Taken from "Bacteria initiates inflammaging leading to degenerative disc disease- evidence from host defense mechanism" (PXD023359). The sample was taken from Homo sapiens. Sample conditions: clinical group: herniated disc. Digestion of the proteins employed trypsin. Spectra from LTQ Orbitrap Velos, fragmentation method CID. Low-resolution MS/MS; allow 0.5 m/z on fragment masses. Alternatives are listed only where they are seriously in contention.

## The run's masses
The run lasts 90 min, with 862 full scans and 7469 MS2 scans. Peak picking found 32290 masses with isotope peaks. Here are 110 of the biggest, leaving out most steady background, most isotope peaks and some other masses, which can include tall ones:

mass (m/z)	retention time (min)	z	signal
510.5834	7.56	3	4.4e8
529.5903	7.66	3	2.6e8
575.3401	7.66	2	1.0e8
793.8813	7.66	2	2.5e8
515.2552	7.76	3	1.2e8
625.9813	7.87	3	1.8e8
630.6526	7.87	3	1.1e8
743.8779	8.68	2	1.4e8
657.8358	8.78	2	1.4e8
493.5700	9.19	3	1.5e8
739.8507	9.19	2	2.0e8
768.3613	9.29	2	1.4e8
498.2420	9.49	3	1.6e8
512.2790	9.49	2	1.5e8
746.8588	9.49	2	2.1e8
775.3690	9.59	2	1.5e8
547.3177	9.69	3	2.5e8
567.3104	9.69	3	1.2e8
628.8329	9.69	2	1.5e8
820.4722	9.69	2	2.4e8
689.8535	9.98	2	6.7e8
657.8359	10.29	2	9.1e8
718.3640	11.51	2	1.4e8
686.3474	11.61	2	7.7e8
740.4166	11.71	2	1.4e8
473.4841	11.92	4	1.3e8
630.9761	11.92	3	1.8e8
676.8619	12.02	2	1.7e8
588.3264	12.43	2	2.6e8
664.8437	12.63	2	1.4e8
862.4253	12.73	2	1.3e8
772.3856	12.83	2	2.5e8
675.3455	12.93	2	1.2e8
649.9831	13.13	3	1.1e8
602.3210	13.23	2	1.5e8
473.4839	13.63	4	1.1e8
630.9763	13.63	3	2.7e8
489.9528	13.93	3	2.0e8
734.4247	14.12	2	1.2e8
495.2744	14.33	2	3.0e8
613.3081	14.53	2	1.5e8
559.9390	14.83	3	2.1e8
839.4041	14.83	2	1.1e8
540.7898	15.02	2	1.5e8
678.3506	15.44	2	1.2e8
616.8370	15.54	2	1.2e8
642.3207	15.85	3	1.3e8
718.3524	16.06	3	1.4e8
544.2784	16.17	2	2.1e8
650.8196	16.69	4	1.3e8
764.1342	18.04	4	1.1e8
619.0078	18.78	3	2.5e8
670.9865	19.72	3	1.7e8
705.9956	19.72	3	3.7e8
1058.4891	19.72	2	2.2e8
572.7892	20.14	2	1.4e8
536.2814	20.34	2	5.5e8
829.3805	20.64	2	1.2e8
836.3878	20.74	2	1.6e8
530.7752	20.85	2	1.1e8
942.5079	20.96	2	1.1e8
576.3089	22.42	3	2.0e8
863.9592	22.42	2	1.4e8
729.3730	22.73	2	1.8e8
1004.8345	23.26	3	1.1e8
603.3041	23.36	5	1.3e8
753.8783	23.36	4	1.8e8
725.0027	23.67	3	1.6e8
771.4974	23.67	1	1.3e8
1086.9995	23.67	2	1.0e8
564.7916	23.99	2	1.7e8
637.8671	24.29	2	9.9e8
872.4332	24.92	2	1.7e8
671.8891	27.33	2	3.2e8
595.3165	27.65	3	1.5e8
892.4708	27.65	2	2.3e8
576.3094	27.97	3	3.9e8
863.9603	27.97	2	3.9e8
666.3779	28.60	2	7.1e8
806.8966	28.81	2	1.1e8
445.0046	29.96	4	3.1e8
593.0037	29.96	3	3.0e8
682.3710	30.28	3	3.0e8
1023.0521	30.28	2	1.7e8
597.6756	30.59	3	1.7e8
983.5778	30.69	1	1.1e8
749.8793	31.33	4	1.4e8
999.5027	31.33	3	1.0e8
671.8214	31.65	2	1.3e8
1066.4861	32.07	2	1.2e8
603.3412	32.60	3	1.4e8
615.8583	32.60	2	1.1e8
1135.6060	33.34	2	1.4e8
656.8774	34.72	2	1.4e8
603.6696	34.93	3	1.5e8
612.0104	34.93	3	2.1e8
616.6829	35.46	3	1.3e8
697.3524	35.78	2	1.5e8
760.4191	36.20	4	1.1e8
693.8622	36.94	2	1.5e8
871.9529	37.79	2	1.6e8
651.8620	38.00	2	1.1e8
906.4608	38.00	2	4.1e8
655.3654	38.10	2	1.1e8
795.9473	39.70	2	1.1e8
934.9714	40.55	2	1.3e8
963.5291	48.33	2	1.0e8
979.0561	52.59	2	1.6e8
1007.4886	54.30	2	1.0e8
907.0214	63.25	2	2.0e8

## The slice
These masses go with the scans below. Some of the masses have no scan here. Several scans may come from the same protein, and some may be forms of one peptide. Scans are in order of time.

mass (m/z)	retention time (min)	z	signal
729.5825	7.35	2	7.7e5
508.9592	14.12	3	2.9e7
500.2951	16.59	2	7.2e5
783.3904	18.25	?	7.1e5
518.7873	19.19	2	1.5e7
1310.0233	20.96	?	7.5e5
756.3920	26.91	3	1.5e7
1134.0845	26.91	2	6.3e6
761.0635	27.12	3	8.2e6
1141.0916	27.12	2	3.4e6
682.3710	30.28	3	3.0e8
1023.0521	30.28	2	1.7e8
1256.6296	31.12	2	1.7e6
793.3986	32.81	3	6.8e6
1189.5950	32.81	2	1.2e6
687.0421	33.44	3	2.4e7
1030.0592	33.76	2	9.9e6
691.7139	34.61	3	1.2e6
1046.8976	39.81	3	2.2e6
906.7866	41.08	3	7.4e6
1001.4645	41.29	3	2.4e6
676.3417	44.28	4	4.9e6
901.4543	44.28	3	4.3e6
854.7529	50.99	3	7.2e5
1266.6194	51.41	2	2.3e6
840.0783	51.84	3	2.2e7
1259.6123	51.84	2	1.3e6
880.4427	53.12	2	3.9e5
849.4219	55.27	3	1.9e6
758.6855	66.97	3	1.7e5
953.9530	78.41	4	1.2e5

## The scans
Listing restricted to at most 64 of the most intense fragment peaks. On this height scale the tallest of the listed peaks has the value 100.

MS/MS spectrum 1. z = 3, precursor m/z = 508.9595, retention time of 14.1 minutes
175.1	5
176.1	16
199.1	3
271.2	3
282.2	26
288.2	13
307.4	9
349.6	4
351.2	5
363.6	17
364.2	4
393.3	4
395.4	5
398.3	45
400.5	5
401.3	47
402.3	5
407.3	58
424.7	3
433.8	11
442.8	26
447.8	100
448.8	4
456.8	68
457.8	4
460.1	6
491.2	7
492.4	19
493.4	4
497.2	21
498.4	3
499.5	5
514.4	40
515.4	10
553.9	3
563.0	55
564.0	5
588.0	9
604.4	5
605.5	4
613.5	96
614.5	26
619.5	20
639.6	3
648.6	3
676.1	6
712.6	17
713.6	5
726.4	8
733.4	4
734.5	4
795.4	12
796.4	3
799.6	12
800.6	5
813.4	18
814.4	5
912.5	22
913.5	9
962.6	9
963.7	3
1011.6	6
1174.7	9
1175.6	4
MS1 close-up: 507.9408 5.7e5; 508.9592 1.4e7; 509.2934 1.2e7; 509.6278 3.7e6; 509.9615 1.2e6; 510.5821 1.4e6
Marked peaks: y1 +R (175.1), y3 +PE (401.3), y4 +L (514.4), y5 +V (613.5), y6 +V (712.6), y7 +S (799.6), y7++ (400.5), b7 (726.4), b7++ (363.6), b8 +S (813.4), b8++ (407.3), b13++ (676.1), b8-H2O++ (398.3), y5++ or b6++ (307.4), b9-H2O++ or y8-H2O++ (447.8), y8++ or b9++ (456.8), y10++ or b11++ (563.0), b9 or y8 (912.5), y3 M+1 (402.3), y4 M+1 (515.4), y5 M+1 (614.5), y6 M+1 (713.6), y7 M+1 (800.6), b8 M+1 (814.4)
Candidates:
1) Q[Deamidated]VN[Deamidated]GLVLSVVLPER [0.95]

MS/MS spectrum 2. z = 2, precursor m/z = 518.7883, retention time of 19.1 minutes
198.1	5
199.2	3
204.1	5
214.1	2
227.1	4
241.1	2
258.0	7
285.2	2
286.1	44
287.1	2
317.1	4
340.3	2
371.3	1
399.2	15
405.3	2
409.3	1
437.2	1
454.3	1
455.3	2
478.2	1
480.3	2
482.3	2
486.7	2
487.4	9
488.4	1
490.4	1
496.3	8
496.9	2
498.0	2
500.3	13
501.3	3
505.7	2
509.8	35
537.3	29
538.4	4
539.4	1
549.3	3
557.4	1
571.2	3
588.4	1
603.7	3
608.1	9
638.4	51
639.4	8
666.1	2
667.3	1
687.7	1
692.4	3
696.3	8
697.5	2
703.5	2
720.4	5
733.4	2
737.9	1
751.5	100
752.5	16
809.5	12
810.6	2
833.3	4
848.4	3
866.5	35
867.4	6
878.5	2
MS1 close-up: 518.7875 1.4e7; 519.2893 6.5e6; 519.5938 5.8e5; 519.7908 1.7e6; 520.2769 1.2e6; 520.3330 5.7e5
Marked peaks: y2 +GK (204.1), y4 +IY (480.3), y5 +G (537.3), y7 +TL (751.5), y8 +D (866.5), b2 +[Carbamidomethyl]-ID (286.1), b4 +TL (500.3), b7 +GIY (833.3), y8-H2O (848.4), b4-H2O (482.3), prec-H2O++ (509.8), b4 M+1 (501.3), y5 M+1 (538.4), y7 M+1 (752.5), y8 M+1 (867.4)
Candidates:
1) [Carbamidomethyl]-IDTLGIYGK [0.45]
2) [Carbamidomethyl]-IDLTGIYGK [0.30]
The peaks leave doubt about the order of one residue pair.

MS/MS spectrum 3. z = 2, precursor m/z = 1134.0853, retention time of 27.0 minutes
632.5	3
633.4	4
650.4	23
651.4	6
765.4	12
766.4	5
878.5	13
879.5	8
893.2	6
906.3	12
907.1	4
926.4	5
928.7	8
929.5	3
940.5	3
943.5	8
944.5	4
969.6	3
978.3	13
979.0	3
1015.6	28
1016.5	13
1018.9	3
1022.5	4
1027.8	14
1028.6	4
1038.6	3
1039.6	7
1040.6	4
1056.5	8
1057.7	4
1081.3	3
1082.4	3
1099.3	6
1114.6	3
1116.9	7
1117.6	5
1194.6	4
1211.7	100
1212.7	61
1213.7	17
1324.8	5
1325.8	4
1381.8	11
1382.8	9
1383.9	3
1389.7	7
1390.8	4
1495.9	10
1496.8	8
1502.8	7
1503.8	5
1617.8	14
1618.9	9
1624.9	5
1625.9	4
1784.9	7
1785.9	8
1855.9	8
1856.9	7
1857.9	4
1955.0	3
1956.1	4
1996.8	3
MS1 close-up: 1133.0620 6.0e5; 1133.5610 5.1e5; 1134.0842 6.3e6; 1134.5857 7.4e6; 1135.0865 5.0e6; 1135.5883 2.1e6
Marked peaks: y5 (650.4), y6 +D (765.4), y7 +L (878.5), y8 +H (1015.6), y9 +V (1114.6), y10 +P (1211.7), y11 +L (1324.8), y12 +G (1381.8), y13 +N (1495.9), y14 +E (1624.9), y15 +C[Carbamidomethyl] (1784.9), y15++ (893.2), y16 +A (1855.9), y16++ (928.7), y17 +V (1955.0), y17++ (978.3), y18++ +V (1027.8), b9 (943.5), b10 +L (1056.5), b13 +PVH (1389.7), b14 +L (1502.8), b15 +D (1617.8), y5-H2O (632.5), y5-NH3 (633.4), y10-NH3 (1194.6), b9-NH3 (926.4), b10-H2O (1038.6), b10-NH3 (1039.6), y5 M+1 (651.4), y6 M+1 (766.4), y7 M+1 (879.5), b9 M+1 (944.5), y8 M+1 (1016.5), b10-NH3 M+1 (1040.6), b10 M+1 (1057.7), y10 M+1 (1212.7), y11 M+1 (1325.8), y12 M+1 (1382.8), b13 M+1 (1390.8), y13 M+1 (1496.8), b14 M+1 (1503.8), b15 M+1 (1618.9), y14 M+1 (1625.9), y15 M+1 (1785.9), y16 M+1 (1856.9), y17 M+1 (1956.1)
Candidates:
1) NVVVAC[Carbamidomethyl]ENGLPVHLDQSIFR [0.99]

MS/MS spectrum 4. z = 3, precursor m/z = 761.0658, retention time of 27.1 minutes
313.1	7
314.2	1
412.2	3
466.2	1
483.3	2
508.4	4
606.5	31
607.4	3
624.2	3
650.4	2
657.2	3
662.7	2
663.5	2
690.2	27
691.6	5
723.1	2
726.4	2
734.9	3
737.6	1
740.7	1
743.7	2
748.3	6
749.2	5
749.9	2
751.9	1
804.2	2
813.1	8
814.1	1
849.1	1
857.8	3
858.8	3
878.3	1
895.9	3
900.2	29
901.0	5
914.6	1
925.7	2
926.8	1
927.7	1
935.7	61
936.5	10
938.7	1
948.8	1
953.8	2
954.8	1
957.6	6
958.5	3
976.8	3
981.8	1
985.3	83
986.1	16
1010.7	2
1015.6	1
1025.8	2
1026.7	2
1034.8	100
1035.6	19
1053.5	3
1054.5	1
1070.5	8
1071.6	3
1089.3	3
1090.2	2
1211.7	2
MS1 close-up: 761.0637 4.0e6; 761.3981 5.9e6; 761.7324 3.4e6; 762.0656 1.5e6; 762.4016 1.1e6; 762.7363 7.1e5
Relative to scan 3, the neutral mass is about 14.02 Da heavier. Shifted by that mass, divided by the ion's charge: scan 3's b9 to 957.6, b10 to 1070.5, y16++ to 935.7, y17++ to 985.3, y18++ to 1034.8.
Marked peaks: y8++ (508.4), y10++ +PV (606.5), y11++ +L (662.7), y12++ +G (691.6), y14++ +EN (813.1), y16++ +AC[Propionamide] (935.7), y16+++ (624.2), y17++ +V (985.3), y18++ +V (1034.8), y18+++ (690.2), b3 +NVV (313.1), b4 +V (412.2), b9 (957.6), b10 +L (1070.5), y15++ or b8 (900.2), b9 M+1 (958.5), b10 M+1 (1071.6)
Candidates:
1) NVVVAC[Propionamide]ENGLPVHLDQSIFR [0.90]

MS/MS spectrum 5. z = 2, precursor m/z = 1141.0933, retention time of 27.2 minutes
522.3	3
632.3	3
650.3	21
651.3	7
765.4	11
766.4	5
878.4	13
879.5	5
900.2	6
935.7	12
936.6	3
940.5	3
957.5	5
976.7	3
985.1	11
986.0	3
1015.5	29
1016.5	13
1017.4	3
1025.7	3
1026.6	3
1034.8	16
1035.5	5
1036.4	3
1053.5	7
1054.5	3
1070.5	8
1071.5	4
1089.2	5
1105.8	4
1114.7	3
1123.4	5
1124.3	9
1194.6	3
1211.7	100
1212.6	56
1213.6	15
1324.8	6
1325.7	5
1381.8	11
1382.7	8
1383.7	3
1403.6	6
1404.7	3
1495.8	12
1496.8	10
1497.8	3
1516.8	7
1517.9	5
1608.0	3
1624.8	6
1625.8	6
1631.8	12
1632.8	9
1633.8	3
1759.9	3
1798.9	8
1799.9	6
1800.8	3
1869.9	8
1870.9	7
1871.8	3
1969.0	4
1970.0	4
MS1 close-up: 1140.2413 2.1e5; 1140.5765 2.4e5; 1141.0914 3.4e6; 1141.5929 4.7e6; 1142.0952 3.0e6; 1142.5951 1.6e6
Same neutral mass as scan 4, in a different charge state and at about the same time. Recurring here: that scan's b9, b10, y16++, y17++ and y18++.
Marked peaks: y4 (522.3), y5 +Q (650.3), y6 +D (765.4), y7 +L (878.4), y8 +H (1015.5), y9 +V (1114.7), y10 +P (1211.7), y11 +L (1324.8), y12 +G (1381.8), y13 +N (1495.8), y14 +E (1624.8), y15 +C[Propionamide] (1798.9), y16 +A (1869.9), y16++ (935.7), y17 +V (1969.0), y17++ (985.1), y18++ +V (1034.8), b9 (957.5), b10 +L (1070.5), b13 +PVH (1403.6), b14 +L (1516.8), b15 +D (1631.8), b16 +Q (1759.9), y5-H2O (632.3), y10-NH3 (1194.6), b9-NH3 (940.5), b10-NH3 (1053.5), y5 M+1 (651.3), y6 M+1 (766.4), y7 M+1 (879.5), y8 M+1 (1016.5), b10-NH3 M+1 (1054.5), b10 M+1 (1071.5), y10 M+1 (1212.6), y11 M+1 (1325.7), y12 M+1 (1382.7), b13 M+1 (1404.7), y13 M+1 (1496.8), b14 M+1 (1517.9), y14 M+1 (1625.8), b15 M+1 (1632.8), y15 M+1 (1799.9), y16 M+1 (1870.9), y17 M+1 (1970.0)
Candidates:
1) NVVVAC[Propionamide]ENGLPVHLDQSIFR [0.90]

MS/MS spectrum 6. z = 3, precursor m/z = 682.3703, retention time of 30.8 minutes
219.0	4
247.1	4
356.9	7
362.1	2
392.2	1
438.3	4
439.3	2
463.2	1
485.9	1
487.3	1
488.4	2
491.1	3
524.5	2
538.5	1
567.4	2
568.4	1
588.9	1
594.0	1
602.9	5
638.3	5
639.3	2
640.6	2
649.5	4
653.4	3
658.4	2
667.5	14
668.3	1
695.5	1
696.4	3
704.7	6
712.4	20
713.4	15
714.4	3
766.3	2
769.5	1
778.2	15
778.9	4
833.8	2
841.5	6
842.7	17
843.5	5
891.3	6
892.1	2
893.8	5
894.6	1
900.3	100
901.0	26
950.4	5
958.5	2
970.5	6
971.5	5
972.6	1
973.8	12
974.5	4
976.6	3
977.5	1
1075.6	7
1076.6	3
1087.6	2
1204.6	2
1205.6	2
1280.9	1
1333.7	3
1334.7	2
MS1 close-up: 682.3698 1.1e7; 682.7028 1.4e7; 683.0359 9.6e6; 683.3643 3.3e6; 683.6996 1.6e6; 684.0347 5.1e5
Marked peaks: y6 (712.4), y6++ (356.9), y7 +E (841.5), y8 +E (970.5), y11++ +PLV (640.6), y13++ +FK (778.2), y14++ +E (842.7), y15++ +D (900.3), y16++ +F (973.8), b2 +VF (247.1), b3 +D (362.1), b4 +E (491.1), b5 +F (638.3), b8 +KPL (976.6), b9 +V (1075.6), b10 +E (1204.6), b10++ (602.9), b11 +E (1333.7), b11++ (667.5), b15++ (893.8), b11-H2O++ (658.4), b5 M+1 (639.3), b8 M+1 (977.5), b9 M+1 (1076.6), b10 M+1 (1205.6), b11 M+1 (1334.7)
Candidates:
1) VFDEFKPLVEEPQNLIK [0.99]

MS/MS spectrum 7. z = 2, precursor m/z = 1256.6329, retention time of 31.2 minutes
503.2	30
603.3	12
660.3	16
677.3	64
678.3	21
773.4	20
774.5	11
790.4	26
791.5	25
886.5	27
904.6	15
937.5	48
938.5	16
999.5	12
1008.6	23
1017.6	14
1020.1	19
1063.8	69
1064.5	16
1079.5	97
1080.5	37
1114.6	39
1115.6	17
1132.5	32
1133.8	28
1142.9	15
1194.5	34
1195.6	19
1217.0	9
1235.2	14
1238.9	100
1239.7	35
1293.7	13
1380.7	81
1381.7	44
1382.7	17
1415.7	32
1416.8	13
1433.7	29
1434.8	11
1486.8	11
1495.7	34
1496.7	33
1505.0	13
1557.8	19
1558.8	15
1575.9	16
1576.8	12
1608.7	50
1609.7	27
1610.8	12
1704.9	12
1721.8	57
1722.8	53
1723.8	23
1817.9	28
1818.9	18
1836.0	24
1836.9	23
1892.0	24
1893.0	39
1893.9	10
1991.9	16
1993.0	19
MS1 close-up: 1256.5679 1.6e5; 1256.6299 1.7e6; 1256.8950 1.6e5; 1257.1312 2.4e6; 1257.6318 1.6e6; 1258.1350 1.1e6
Marked peaks: y5 (503.2), y6 +C[Propionamide] (677.3), y7 +I (790.4), y8 +F (937.5), y9 +A (1008.6), y10 +A (1079.5), y11 +D (1194.5), y12 +V (1293.7), y13 +S (1380.7), y14 +D (1495.7), y15 +L (1608.7), y16 +I (1721.8), y18 +GI (1892.0), y20++ +PH (1063.8), y22++ +GT (1142.9), b7 (678.3), b9 +II (904.6), b10 +L (1017.6), b11 +D (1132.5), b14 +SVD (1433.7), b16 +AA (1575.9), b18 +FI (1836.0), b6-H2O (603.3), b9-H2O (886.5), b10-H2O (999.5), b14-H2O (1415.7), b15-H2O (1486.8), b16-H2O (1557.8), b17-H2O (1704.9), b18-H2O (1817.9), b19-H2O (1991.9), b7-H2O or y6-NH3 (660.3), b8-H2O or y7-NH3 (773.4), y8 M+1 (938.5), y10 M+1 (1080.5), y11 M+1 (1195.6), y13 M+1 (1381.7), b14-H2O M+1 (1416.8), b14 M+1 (1434.8), y14 M+1 (1496.7), b16-H2O M+1 (1558.8), b16 M+1 (1576.8), y15 M+1 (1609.7), b18-H2O M+1 (1818.9), b18 M+1 (1836.9), b19-H2O M+1 (1993.0)
Candidates:
1) EVGTPHGIILDSVDAAFIC[Propionamide]PGSSR [0.75]

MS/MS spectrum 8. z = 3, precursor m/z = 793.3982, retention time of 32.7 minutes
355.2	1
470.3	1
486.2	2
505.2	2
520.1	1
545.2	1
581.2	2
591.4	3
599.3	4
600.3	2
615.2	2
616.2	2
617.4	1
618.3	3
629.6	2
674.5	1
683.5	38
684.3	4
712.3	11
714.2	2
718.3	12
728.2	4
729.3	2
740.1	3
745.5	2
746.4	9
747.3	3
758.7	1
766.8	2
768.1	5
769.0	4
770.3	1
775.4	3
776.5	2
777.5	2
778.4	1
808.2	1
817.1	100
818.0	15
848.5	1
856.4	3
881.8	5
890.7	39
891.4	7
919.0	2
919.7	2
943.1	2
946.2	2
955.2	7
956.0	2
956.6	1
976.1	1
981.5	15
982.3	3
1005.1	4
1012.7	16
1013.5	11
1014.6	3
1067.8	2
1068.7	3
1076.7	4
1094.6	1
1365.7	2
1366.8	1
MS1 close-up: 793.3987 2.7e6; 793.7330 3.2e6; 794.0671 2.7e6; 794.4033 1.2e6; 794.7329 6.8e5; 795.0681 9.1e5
Marked peaks: y5 (714.2), y7 +AA (856.4), y10++ +PLD (591.4), y12++ +PS (683.5), y13++ +I (740.1), y15++ +PG (817.1), y16++ +F (890.7), y17++ +E (955.2), y18++ +D (1012.7), y19++ +Q (1076.7), b6 (746.4), y19+++ or a6 (718.3), b6 M+1 (747.3)
Candidates:
1) LLQDEFPGIPSPLDAAVE[Methyl]C[Carbamidomethyl]HR [0.85]

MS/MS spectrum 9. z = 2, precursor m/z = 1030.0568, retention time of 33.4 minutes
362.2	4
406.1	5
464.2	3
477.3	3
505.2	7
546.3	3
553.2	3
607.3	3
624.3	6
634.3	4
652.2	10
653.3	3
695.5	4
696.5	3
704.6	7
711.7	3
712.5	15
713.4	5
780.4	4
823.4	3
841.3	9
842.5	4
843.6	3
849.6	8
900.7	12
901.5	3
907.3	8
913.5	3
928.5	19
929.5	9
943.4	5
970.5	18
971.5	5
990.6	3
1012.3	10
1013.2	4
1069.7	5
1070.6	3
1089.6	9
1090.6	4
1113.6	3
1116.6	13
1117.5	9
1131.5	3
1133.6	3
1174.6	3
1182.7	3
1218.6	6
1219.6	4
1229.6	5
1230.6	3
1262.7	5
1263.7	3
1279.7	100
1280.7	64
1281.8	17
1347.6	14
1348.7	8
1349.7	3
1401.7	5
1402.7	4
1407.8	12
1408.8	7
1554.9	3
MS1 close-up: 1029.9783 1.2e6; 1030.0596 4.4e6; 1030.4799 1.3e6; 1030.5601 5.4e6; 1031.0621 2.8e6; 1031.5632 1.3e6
Relative to scan 6, this peptide measures about 14.01 Da heavier. The peaks in common include scan 6's b3, y6, y7 and y8. Moved by the same mass: scan 6's b4 to 505.2, b5 to 652.2, b8 to 990.6, b9 to 1089.6, b10 to 1218.6.
Marked peaks: y6 (712.5), y7 +E (841.3), y8 +E (970.5), y9 +V (1069.7), y10 +L (1182.7), y11 +P (1279.7), y12 +K (1407.8), y13 +F (1554.9), b3 +VFD (362.2), b4 +E[Methyl] (505.2), b5 +F (652.2), b6 +K (780.4), b8 +PL (990.6), b9 +V (1089.6), b10 +E (1218.6), b11 +E (1347.6), b15++ (900.7), y7-H2O (823.4), y11-NH3 (1262.7), b5-H2O (634.3), a5 (624.3), b5 M+1 (653.3), y6 M+1 (713.4), y7 M+1 (842.5), y8 M+1 (971.5), y9 M+1 (1070.6), b9 M+1 (1090.6), b10 M+1 (1219.6), y11-NH3 M+1 (1263.7), y11 M+1 (1280.7), b11 M+1 (1348.7), y12 M+1 (1408.8)
Candidates:
1) VFDE[Methyl]FKPLVEEPQNLIK [0.80]
2) VFD[Methyl]EFKPLVEEPQNLIK [0.10]
Localization is not certain.

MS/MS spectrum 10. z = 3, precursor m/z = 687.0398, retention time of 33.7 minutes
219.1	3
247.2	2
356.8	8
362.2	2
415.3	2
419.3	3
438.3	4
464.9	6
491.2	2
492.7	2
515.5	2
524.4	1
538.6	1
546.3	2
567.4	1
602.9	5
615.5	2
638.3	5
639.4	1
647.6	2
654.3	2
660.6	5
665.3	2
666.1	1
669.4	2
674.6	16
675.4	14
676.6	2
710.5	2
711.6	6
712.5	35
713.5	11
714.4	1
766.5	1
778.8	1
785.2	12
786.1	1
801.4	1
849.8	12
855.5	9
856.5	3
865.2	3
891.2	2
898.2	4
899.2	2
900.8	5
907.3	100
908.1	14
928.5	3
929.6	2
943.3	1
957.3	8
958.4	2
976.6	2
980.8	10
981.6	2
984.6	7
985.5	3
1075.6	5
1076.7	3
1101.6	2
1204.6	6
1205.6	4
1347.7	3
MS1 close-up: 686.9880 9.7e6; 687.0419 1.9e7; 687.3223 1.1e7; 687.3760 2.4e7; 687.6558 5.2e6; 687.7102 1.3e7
Against scan 6, the neutral mass is about 14.01 Da heavier. Recurring here: that scan's b2, b5, b8, b9, b10, b10++, y6 and y6++. Shifted by that mass, divided by the ion's charge: that scan's b11 to 1347.7, b11++ to 674.6, y7 to 855.5, y8 to 984.6, y11++ to 647.6.
Marked peaks: y5 (615.5), y6 +P (712.5), y6++ (356.8), y7 +E[Methyl] (855.5), y8 +E (984.6), y11++ +PLV (647.6), y12++ +K (711.6), y13++ +F (785.2), y14++ +E (849.8), y15++ +D (907.3), y16++ +F (980.8), b2 +VF (247.2), b5 +DEF (638.3), b8 +KPL (976.6), b9 +V (1075.6), b10 +E (1204.6), b10++ (602.9), b11 +E[Methyl] (1347.7), b11++ (674.6), b16++ (957.3), b5 M+1 (639.4), y6 M+1 (713.5), y7 M+1 (856.5), y8 M+1 (985.5), b9 M+1 (1076.7), b10 M+1 (1205.6)
Candidates:
1) VFDEFKPLVEE[Methyl]PQNLIK [0.90]

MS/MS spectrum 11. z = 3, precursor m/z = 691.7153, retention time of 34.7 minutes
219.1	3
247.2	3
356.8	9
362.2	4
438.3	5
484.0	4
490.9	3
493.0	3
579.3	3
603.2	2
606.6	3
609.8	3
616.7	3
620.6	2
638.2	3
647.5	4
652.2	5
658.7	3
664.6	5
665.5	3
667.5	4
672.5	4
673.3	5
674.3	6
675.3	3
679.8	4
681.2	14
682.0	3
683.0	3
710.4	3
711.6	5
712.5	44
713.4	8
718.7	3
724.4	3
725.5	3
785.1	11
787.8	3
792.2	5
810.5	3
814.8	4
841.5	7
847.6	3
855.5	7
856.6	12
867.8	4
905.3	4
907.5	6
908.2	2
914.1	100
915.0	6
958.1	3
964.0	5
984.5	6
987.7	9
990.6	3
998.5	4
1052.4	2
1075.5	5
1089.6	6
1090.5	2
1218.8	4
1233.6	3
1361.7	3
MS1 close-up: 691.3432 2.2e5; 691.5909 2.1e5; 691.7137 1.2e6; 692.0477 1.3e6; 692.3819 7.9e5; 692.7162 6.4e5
Marked peaks: y6 (712.5), y6++ (356.8), y7 +E[Methyl] (855.5), y8 +E (984.5), y8++ (493.0), y11++ +PLV (647.5), y12++ +K (711.6), y14++ +E[Methyl]F (856.6), y15++ +D (914.1), y16++ +F (987.7), b2 +VF (247.2), b3 +D (362.2), b8 (990.6), b9 +V (1089.6), b10 +E (1218.8), b11 +E[Methyl] (1361.7), b11++ (681.2), b15++ (907.5), b16++ +I (964.0), a2 (219.1), y13++ or b13-H2O++ (785.1), y6 M+1 (713.4), b9 M+1 (1090.5)
Candidates:
1) VFDE[Methyl]FKPLVEE[Methyl]PQNLIK [0.40]
2) VFDEFK[Methyl]PLVEE[Methyl]PQNLIK [0.25]
3) VFDE[Methyl]FKPLVE[Methyl]EPQNLIK [0.10]
4) VFDEFK[Methyl]PLVE[Methyl]EPQNLIK [0.05]
Localization is not certain.

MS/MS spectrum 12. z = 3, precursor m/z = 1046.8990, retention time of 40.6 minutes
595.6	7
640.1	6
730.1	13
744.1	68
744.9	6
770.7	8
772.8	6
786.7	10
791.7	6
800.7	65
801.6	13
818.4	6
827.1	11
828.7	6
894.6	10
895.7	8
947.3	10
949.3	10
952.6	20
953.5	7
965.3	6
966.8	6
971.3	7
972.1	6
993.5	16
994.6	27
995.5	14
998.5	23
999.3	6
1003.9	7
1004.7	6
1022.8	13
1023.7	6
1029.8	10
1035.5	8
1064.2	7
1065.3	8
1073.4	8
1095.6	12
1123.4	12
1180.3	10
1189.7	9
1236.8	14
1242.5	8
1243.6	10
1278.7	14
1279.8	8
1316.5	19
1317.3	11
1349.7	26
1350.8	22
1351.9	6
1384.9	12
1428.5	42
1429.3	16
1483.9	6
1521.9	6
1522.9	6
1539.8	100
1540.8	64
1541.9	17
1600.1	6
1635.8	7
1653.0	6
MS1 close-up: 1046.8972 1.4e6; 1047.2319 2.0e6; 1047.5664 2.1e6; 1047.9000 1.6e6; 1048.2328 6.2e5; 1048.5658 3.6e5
Marked peaks: nothing assigned
Candidates: no confident match

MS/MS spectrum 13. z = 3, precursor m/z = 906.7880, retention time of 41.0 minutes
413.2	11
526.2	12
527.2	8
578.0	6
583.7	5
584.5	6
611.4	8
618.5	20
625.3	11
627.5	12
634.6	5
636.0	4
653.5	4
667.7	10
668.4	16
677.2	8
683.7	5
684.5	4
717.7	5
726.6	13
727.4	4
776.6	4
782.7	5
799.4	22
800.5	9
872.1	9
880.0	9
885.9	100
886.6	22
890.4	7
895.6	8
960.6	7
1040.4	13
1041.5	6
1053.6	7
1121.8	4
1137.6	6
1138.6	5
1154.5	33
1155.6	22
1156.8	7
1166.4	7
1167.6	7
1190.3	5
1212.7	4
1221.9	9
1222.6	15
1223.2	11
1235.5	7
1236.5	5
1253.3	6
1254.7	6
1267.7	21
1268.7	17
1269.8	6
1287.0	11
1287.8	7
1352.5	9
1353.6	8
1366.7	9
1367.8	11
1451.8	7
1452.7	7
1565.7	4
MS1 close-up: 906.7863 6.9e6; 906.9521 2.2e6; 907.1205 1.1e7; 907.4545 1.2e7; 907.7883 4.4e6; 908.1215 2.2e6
Marked peaks: nothing assigned
Candidates: not identified

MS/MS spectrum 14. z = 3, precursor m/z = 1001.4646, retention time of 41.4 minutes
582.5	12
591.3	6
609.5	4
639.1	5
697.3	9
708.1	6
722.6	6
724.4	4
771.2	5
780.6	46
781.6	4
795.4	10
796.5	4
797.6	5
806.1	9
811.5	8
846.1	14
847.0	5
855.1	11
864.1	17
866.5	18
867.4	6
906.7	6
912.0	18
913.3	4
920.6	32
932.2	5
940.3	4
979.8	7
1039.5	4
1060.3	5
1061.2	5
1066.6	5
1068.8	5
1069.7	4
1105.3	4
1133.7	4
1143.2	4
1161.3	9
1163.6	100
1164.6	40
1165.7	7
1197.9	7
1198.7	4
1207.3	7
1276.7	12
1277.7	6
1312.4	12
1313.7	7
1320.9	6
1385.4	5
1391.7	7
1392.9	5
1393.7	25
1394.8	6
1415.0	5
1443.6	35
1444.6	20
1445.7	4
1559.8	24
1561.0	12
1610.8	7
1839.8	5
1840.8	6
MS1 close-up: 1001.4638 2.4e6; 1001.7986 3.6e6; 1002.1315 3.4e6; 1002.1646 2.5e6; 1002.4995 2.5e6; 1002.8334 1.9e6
Marked peaks: y5 (609.5), y6 +D (724.4), y7 +A (795.4), y8 +A (866.5), y10 +SL (1066.6), y11 +P (1163.6), y11++ (582.5), y12 +L (1276.7), y13 +D (1391.7), y15 +PA (1559.8), y15++ (780.6), y16++ +M (846.1), b7 (811.5), b12 (1443.6), b15++ +PAD (864.1), b16 +L (1839.8), b16++ (920.6), y5-H2O (591.3), b15-H2O++ (855.1), b11 or b24-NH3++ (1312.4), y7 M+1 (796.5), y8 M+1 (867.4), y11 M+1 (1164.6), y12 M+1 (1277.7), y13 M+1 (1392.9), b12 M+1 (1444.6), y15 M+1 (1561.0), b16 M+1 (1840.8)
Candidates:
1) SHC[Carbamidomethyl]IAE[Methyl]VENDE[Methyl]MPADLPSLAADFVESK [0.30]
2) SHC[Carbamidomethyl]IAE[Methyl]VEND[Methyl]EMPADLPSLAADFVESK [0.15]
3) SHC[Carbamidomethyl]IAEVE[Methyl]NDE[Methyl]MPADLPSLAADFVESK [0.15]
4) SHC[Carbamidomethyl]IAEVE[Methyl]ND[Methyl]EMPADLPSLAADFVESK [0.10]
Localization is not certain.

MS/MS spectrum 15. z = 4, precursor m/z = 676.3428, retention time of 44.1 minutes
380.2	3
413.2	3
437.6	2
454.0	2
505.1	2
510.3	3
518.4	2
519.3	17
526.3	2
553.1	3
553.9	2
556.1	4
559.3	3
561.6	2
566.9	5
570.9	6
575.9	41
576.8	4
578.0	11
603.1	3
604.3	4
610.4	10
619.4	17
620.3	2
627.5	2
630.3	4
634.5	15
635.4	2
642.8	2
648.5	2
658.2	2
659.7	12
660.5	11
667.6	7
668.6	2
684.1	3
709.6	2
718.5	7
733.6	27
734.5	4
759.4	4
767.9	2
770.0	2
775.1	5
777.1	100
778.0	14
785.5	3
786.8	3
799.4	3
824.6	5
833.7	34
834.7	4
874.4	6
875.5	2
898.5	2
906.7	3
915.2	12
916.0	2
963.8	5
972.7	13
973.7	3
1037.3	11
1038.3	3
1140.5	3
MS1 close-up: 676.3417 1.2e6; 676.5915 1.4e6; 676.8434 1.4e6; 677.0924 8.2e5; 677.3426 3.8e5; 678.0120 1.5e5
Marked peaks: nothing assigned
Candidates: not identified

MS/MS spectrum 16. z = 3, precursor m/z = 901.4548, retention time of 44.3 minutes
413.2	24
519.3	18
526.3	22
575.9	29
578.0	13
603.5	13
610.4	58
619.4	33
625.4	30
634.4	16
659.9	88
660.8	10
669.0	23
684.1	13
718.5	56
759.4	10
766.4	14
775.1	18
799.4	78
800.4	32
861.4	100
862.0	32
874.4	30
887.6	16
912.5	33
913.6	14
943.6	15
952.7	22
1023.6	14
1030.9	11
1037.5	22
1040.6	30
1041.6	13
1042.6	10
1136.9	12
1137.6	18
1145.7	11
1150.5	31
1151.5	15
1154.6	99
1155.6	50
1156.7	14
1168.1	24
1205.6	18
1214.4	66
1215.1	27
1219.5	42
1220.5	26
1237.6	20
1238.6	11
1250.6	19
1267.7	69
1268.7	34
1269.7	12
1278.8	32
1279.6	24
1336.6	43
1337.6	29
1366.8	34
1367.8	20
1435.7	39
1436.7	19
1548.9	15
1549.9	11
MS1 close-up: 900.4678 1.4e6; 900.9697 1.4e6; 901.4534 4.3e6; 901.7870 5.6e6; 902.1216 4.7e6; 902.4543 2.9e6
Marked peaks: nothing assigned
Candidates: unidentified

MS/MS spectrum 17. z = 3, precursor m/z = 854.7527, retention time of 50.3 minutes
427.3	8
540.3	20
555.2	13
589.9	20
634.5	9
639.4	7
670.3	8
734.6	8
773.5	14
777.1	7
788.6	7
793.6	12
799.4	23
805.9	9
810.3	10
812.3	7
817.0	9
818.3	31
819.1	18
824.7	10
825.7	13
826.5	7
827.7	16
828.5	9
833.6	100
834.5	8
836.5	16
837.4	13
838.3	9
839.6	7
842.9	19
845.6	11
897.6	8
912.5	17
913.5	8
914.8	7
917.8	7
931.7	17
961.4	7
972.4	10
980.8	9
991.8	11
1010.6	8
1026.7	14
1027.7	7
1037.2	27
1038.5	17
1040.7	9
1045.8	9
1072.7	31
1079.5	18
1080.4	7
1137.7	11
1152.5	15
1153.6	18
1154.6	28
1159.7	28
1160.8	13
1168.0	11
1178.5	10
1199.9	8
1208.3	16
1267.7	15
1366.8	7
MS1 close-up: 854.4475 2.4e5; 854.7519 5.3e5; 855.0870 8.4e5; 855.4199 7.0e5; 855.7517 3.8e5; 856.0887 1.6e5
Marked peaks: y3 +HE[Methyl]K (427.3), y4 +L (540.3), y5 +V (639.4), y6 +C[Carbamidomethyl] (799.4), y7 +L (912.5), y8 +Q (1040.7), y9 +N (1154.6), y10 +L (1267.7), y10++ (634.5), y11 +V (1366.8), y13++ +SV (777.1), y14++ +L (833.6), y16++ +DY (972.4), y19++ +C[Carbamidomethyl]AE[Methyl] (1159.7), y20++ +P (1208.3), y14-H2O++ (824.7), b10-H2O++ (589.9), b14-H2O++ (817.0), b9-H2O or y18++ (1079.5), y7 M+1 (913.5)
Candidates:
1) M[Oxidation]PC[Carbamidomethyl]AE[Methyl]DYLSVVLNQLC[Carbamidomethyl]VLHE[Methyl]K [0.65]

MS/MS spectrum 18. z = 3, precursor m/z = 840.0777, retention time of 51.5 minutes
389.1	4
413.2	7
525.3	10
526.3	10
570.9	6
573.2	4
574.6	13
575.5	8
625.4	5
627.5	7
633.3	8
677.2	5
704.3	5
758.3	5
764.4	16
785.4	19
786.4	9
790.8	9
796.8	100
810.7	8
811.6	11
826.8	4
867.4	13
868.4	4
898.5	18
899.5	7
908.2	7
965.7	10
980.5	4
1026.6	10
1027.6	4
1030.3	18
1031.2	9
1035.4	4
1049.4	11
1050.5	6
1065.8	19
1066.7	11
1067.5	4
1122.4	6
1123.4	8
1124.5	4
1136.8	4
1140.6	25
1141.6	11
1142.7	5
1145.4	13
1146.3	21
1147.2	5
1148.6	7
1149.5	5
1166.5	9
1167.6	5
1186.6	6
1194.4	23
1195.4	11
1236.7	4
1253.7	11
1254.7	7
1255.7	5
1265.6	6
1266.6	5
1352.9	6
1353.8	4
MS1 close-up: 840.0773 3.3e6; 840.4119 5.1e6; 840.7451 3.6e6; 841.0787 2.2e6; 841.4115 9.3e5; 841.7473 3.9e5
Marked peaks: y3 +HEK (413.2), y4 +L (526.3), y5 +V (625.4), y6 +C[Carbamidomethyl] (785.4), y7 +L (898.5), y8 +Q (1026.6), y9 +N (1140.6), y9++ (570.9), y10 +L (1253.7), y10++ (627.5), y11 +V (1352.9), y15++ (908.2), y16++ +D (965.7), y17++ +E (1030.3), y18++ +A (1065.8), y19++ +C[Carbamidomethyl] (1145.4), y19+++ (764.4), y20++ +P (1194.4), y20+++ (796.8), b3 +MPC[Carbamidomethyl] (389.1), b6 +AED (704.3), b8 +YL (980.5), b10 +SV (1166.5), b11 +V (1265.6), b11++ (633.3), b14++ +LNQ (810.7), b20++ (1186.6), b9-H2O (1049.4), b10-H2O (1148.6), b15++ or b7 (867.4), y6 M+1 (786.4), y7 M+1 (899.5), y8 M+1 (1027.6), b9-H2O M+1 (1050.5), y9 M+1 (1141.6), b10-H2O M+1 (1149.5), b10 M+1 (1167.6), y10 M+1 (1254.7), b11 M+1 (1266.6), y11 M+1 (1353.8)
Candidates:
1) MPC[Carbamidomethyl]AEDYLSVVLNQLC[Carbamidomethyl]VLHEK [0.99]

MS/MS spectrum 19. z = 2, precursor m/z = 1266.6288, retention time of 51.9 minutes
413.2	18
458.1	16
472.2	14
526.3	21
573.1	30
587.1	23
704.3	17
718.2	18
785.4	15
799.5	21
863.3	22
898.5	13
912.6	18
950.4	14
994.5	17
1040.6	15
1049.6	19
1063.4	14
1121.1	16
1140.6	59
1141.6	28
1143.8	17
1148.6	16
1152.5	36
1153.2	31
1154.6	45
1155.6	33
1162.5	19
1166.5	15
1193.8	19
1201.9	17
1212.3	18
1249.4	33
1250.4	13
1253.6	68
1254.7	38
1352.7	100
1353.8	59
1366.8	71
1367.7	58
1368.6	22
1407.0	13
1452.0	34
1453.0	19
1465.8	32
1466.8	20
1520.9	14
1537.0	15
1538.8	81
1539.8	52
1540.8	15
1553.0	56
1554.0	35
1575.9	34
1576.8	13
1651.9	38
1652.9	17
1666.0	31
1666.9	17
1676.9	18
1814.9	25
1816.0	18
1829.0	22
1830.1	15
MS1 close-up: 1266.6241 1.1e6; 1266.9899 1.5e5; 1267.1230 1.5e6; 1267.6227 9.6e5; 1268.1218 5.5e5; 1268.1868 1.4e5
Marked peaks: nothing assigned
Candidates: no reliable match

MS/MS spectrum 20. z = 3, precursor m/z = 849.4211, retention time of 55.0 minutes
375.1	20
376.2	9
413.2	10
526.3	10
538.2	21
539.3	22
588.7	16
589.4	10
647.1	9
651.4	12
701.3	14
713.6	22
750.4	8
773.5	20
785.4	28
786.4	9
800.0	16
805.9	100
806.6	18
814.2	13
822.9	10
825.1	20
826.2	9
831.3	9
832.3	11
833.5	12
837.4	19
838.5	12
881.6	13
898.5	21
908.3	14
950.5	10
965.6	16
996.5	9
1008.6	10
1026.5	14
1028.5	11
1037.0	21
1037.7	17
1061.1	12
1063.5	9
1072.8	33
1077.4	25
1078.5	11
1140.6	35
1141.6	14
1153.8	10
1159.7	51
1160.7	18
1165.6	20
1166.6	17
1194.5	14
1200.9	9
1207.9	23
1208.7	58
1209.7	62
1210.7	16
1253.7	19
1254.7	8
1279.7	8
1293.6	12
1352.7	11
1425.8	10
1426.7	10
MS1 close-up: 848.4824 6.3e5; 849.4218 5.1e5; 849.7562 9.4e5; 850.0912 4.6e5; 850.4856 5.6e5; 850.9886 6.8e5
Marked peaks: nothing assigned
Candidates: unknown

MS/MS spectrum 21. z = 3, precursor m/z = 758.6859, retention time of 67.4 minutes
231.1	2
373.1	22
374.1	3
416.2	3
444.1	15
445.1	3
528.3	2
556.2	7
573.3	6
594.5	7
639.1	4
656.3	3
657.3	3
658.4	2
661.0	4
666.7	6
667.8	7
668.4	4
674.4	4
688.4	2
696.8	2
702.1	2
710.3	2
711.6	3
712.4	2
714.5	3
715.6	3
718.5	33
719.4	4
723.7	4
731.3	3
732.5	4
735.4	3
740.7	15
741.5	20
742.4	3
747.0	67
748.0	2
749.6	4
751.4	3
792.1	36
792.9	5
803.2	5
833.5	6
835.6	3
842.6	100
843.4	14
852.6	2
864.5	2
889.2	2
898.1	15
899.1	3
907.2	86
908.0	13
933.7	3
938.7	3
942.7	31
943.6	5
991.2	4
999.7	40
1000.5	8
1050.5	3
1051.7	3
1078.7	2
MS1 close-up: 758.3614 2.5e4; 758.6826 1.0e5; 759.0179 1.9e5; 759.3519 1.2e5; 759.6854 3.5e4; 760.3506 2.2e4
Marked peaks: nothing assigned
Candidates: no peptide assigned

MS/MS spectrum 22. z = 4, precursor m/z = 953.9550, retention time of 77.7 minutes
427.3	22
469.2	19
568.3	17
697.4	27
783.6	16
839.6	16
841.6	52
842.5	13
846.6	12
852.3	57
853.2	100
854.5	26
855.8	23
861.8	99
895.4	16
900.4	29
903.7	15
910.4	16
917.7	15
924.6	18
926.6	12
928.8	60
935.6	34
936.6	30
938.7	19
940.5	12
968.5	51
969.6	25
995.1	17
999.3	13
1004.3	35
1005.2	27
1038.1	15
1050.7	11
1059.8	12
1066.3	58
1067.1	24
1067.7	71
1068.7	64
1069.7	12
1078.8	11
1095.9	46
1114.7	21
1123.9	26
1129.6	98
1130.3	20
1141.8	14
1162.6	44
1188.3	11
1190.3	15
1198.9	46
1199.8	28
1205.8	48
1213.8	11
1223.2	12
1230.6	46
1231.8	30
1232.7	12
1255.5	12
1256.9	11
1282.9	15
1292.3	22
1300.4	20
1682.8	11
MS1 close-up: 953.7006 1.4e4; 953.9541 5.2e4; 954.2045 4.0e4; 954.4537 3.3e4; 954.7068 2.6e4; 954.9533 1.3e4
Marked peaks: y4 (469.2), y5 +V (568.3), y6 +E (697.4), y8 +GV (853.2), y9 +D (968.5), y10 +V (1067.7), y11 +Y (1230.6), y14++ +FKW (846.6), y28+++ (1095.9), y29+++ +T (1129.6), y30+++ +V (1162.6), b4 (427.3), b21++ (1198.9), b22+++ +W (861.8), b17-H2O++ (938.7), b22-H2O++ (1282.9), y9 M+1 (969.6), y11 M+1 (1231.8)
Candidates:
1) TPEVTC[Carbamidomethyl]VVVDVSHEDPEVQFKWYVDGVEVHNAK at M+1 [0.60]
2) TPEVTC[Carbamidomethyl]VVVDVSHEDPEVQ[Deamidated]FKWYVDGVEVHNAK [0.05]
A deamidated peptide is hard to tell from a heavier isotope of the unmodified one.

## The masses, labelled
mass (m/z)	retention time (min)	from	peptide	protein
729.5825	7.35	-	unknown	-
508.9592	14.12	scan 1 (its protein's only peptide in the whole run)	Q[Deamidated]VN[Deamidated]GLVLSVVLPER	ADGRF4 (rests on one peptide)
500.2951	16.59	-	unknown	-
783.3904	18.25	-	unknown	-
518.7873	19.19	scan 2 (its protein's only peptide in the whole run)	[Carbamidomethyl]-IDTLGIYGK (only a guess)	LGALS8, if the peptide is right (rests on one peptide)
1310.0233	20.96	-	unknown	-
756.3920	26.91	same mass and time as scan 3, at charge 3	NVVVAC[Carbamidomethyl]ENGLPVHLDQSIFR	ANG
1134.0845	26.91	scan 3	NVVVAC[Carbamidomethyl]ENGLPVHLDQSIFR	ANG
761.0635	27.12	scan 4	NVVVAC[Propionamide]ENGLPVHLDQSIFR	ANG
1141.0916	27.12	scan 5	NVVVAC[Propionamide]ENGLPVHLDQSIFR	ANG
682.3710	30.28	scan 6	VFDEFKPLVEEPQNLIK	ALB
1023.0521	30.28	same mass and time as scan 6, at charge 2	VFDEFKPLVEEPQNLIK	ALB
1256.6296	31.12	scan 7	EVGTPHGIILDSVDAAFIC[Propionamide]PGSSR (uncertain)	HPX, if the peptide is right
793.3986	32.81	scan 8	LLQDEFPGIPSPLDAAVE[Methyl]C[Carbamidomethyl]HR	HPX
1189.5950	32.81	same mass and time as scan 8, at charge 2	LLQDEFPGIPSPLDAAVE[Methyl]C[Carbamidomethyl]HR	HPX
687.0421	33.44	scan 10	VFDEFKPLVEE[Methyl]PQNLIK	ALB
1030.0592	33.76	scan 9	VFDE[Methyl]FKPLVEEPQNLIK (site uncertain)	ALB
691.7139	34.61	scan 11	VFDE[Methyl]FKPLVEE[Methyl]PQNLIK (site uncertain)	ALB
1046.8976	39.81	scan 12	unknown	-
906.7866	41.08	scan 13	unknown	-
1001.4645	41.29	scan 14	SHC[Carbamidomethyl]IAE[Methyl]VENDE[Methyl]MPADLPSLAADFVESK (only a guess)	ALB, if the peptide is right
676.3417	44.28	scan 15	unknown	-
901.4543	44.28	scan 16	unknown	-
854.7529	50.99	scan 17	M[Oxidation]PC[Carbamidomethyl]AE[Methyl]DYLSVVLNQLC[Carbamidomethyl]VLHE[Methyl]K (uncertain)	ALB, if the peptide is right
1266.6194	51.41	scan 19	unknown	-
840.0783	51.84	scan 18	MPC[Carbamidomethyl]AEDYLSVVLNQLC[Carbamidomethyl]VLHEK	ALB
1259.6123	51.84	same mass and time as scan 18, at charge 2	MPC[Carbamidomethyl]AEDYLSVVLNQLC[Carbamidomethyl]VLHEK	ALB
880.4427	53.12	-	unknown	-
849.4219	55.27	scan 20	unknown	-
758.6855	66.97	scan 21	unknown	-
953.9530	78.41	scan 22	TPEVTC[Carbamidomethyl]VVVDVSHEDPEVQFKWYVDGVEVHNAK at M+1 (uncertain)	IGHG3, if the peptide is right

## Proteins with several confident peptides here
- Scans 6, 9, 10, 11 and 18: 2 peptides of Albumin (ALB, P02768). These scans cover residues 397-413 and 470-490 of its 609 residues. Scans 14 and 17 may belong here too.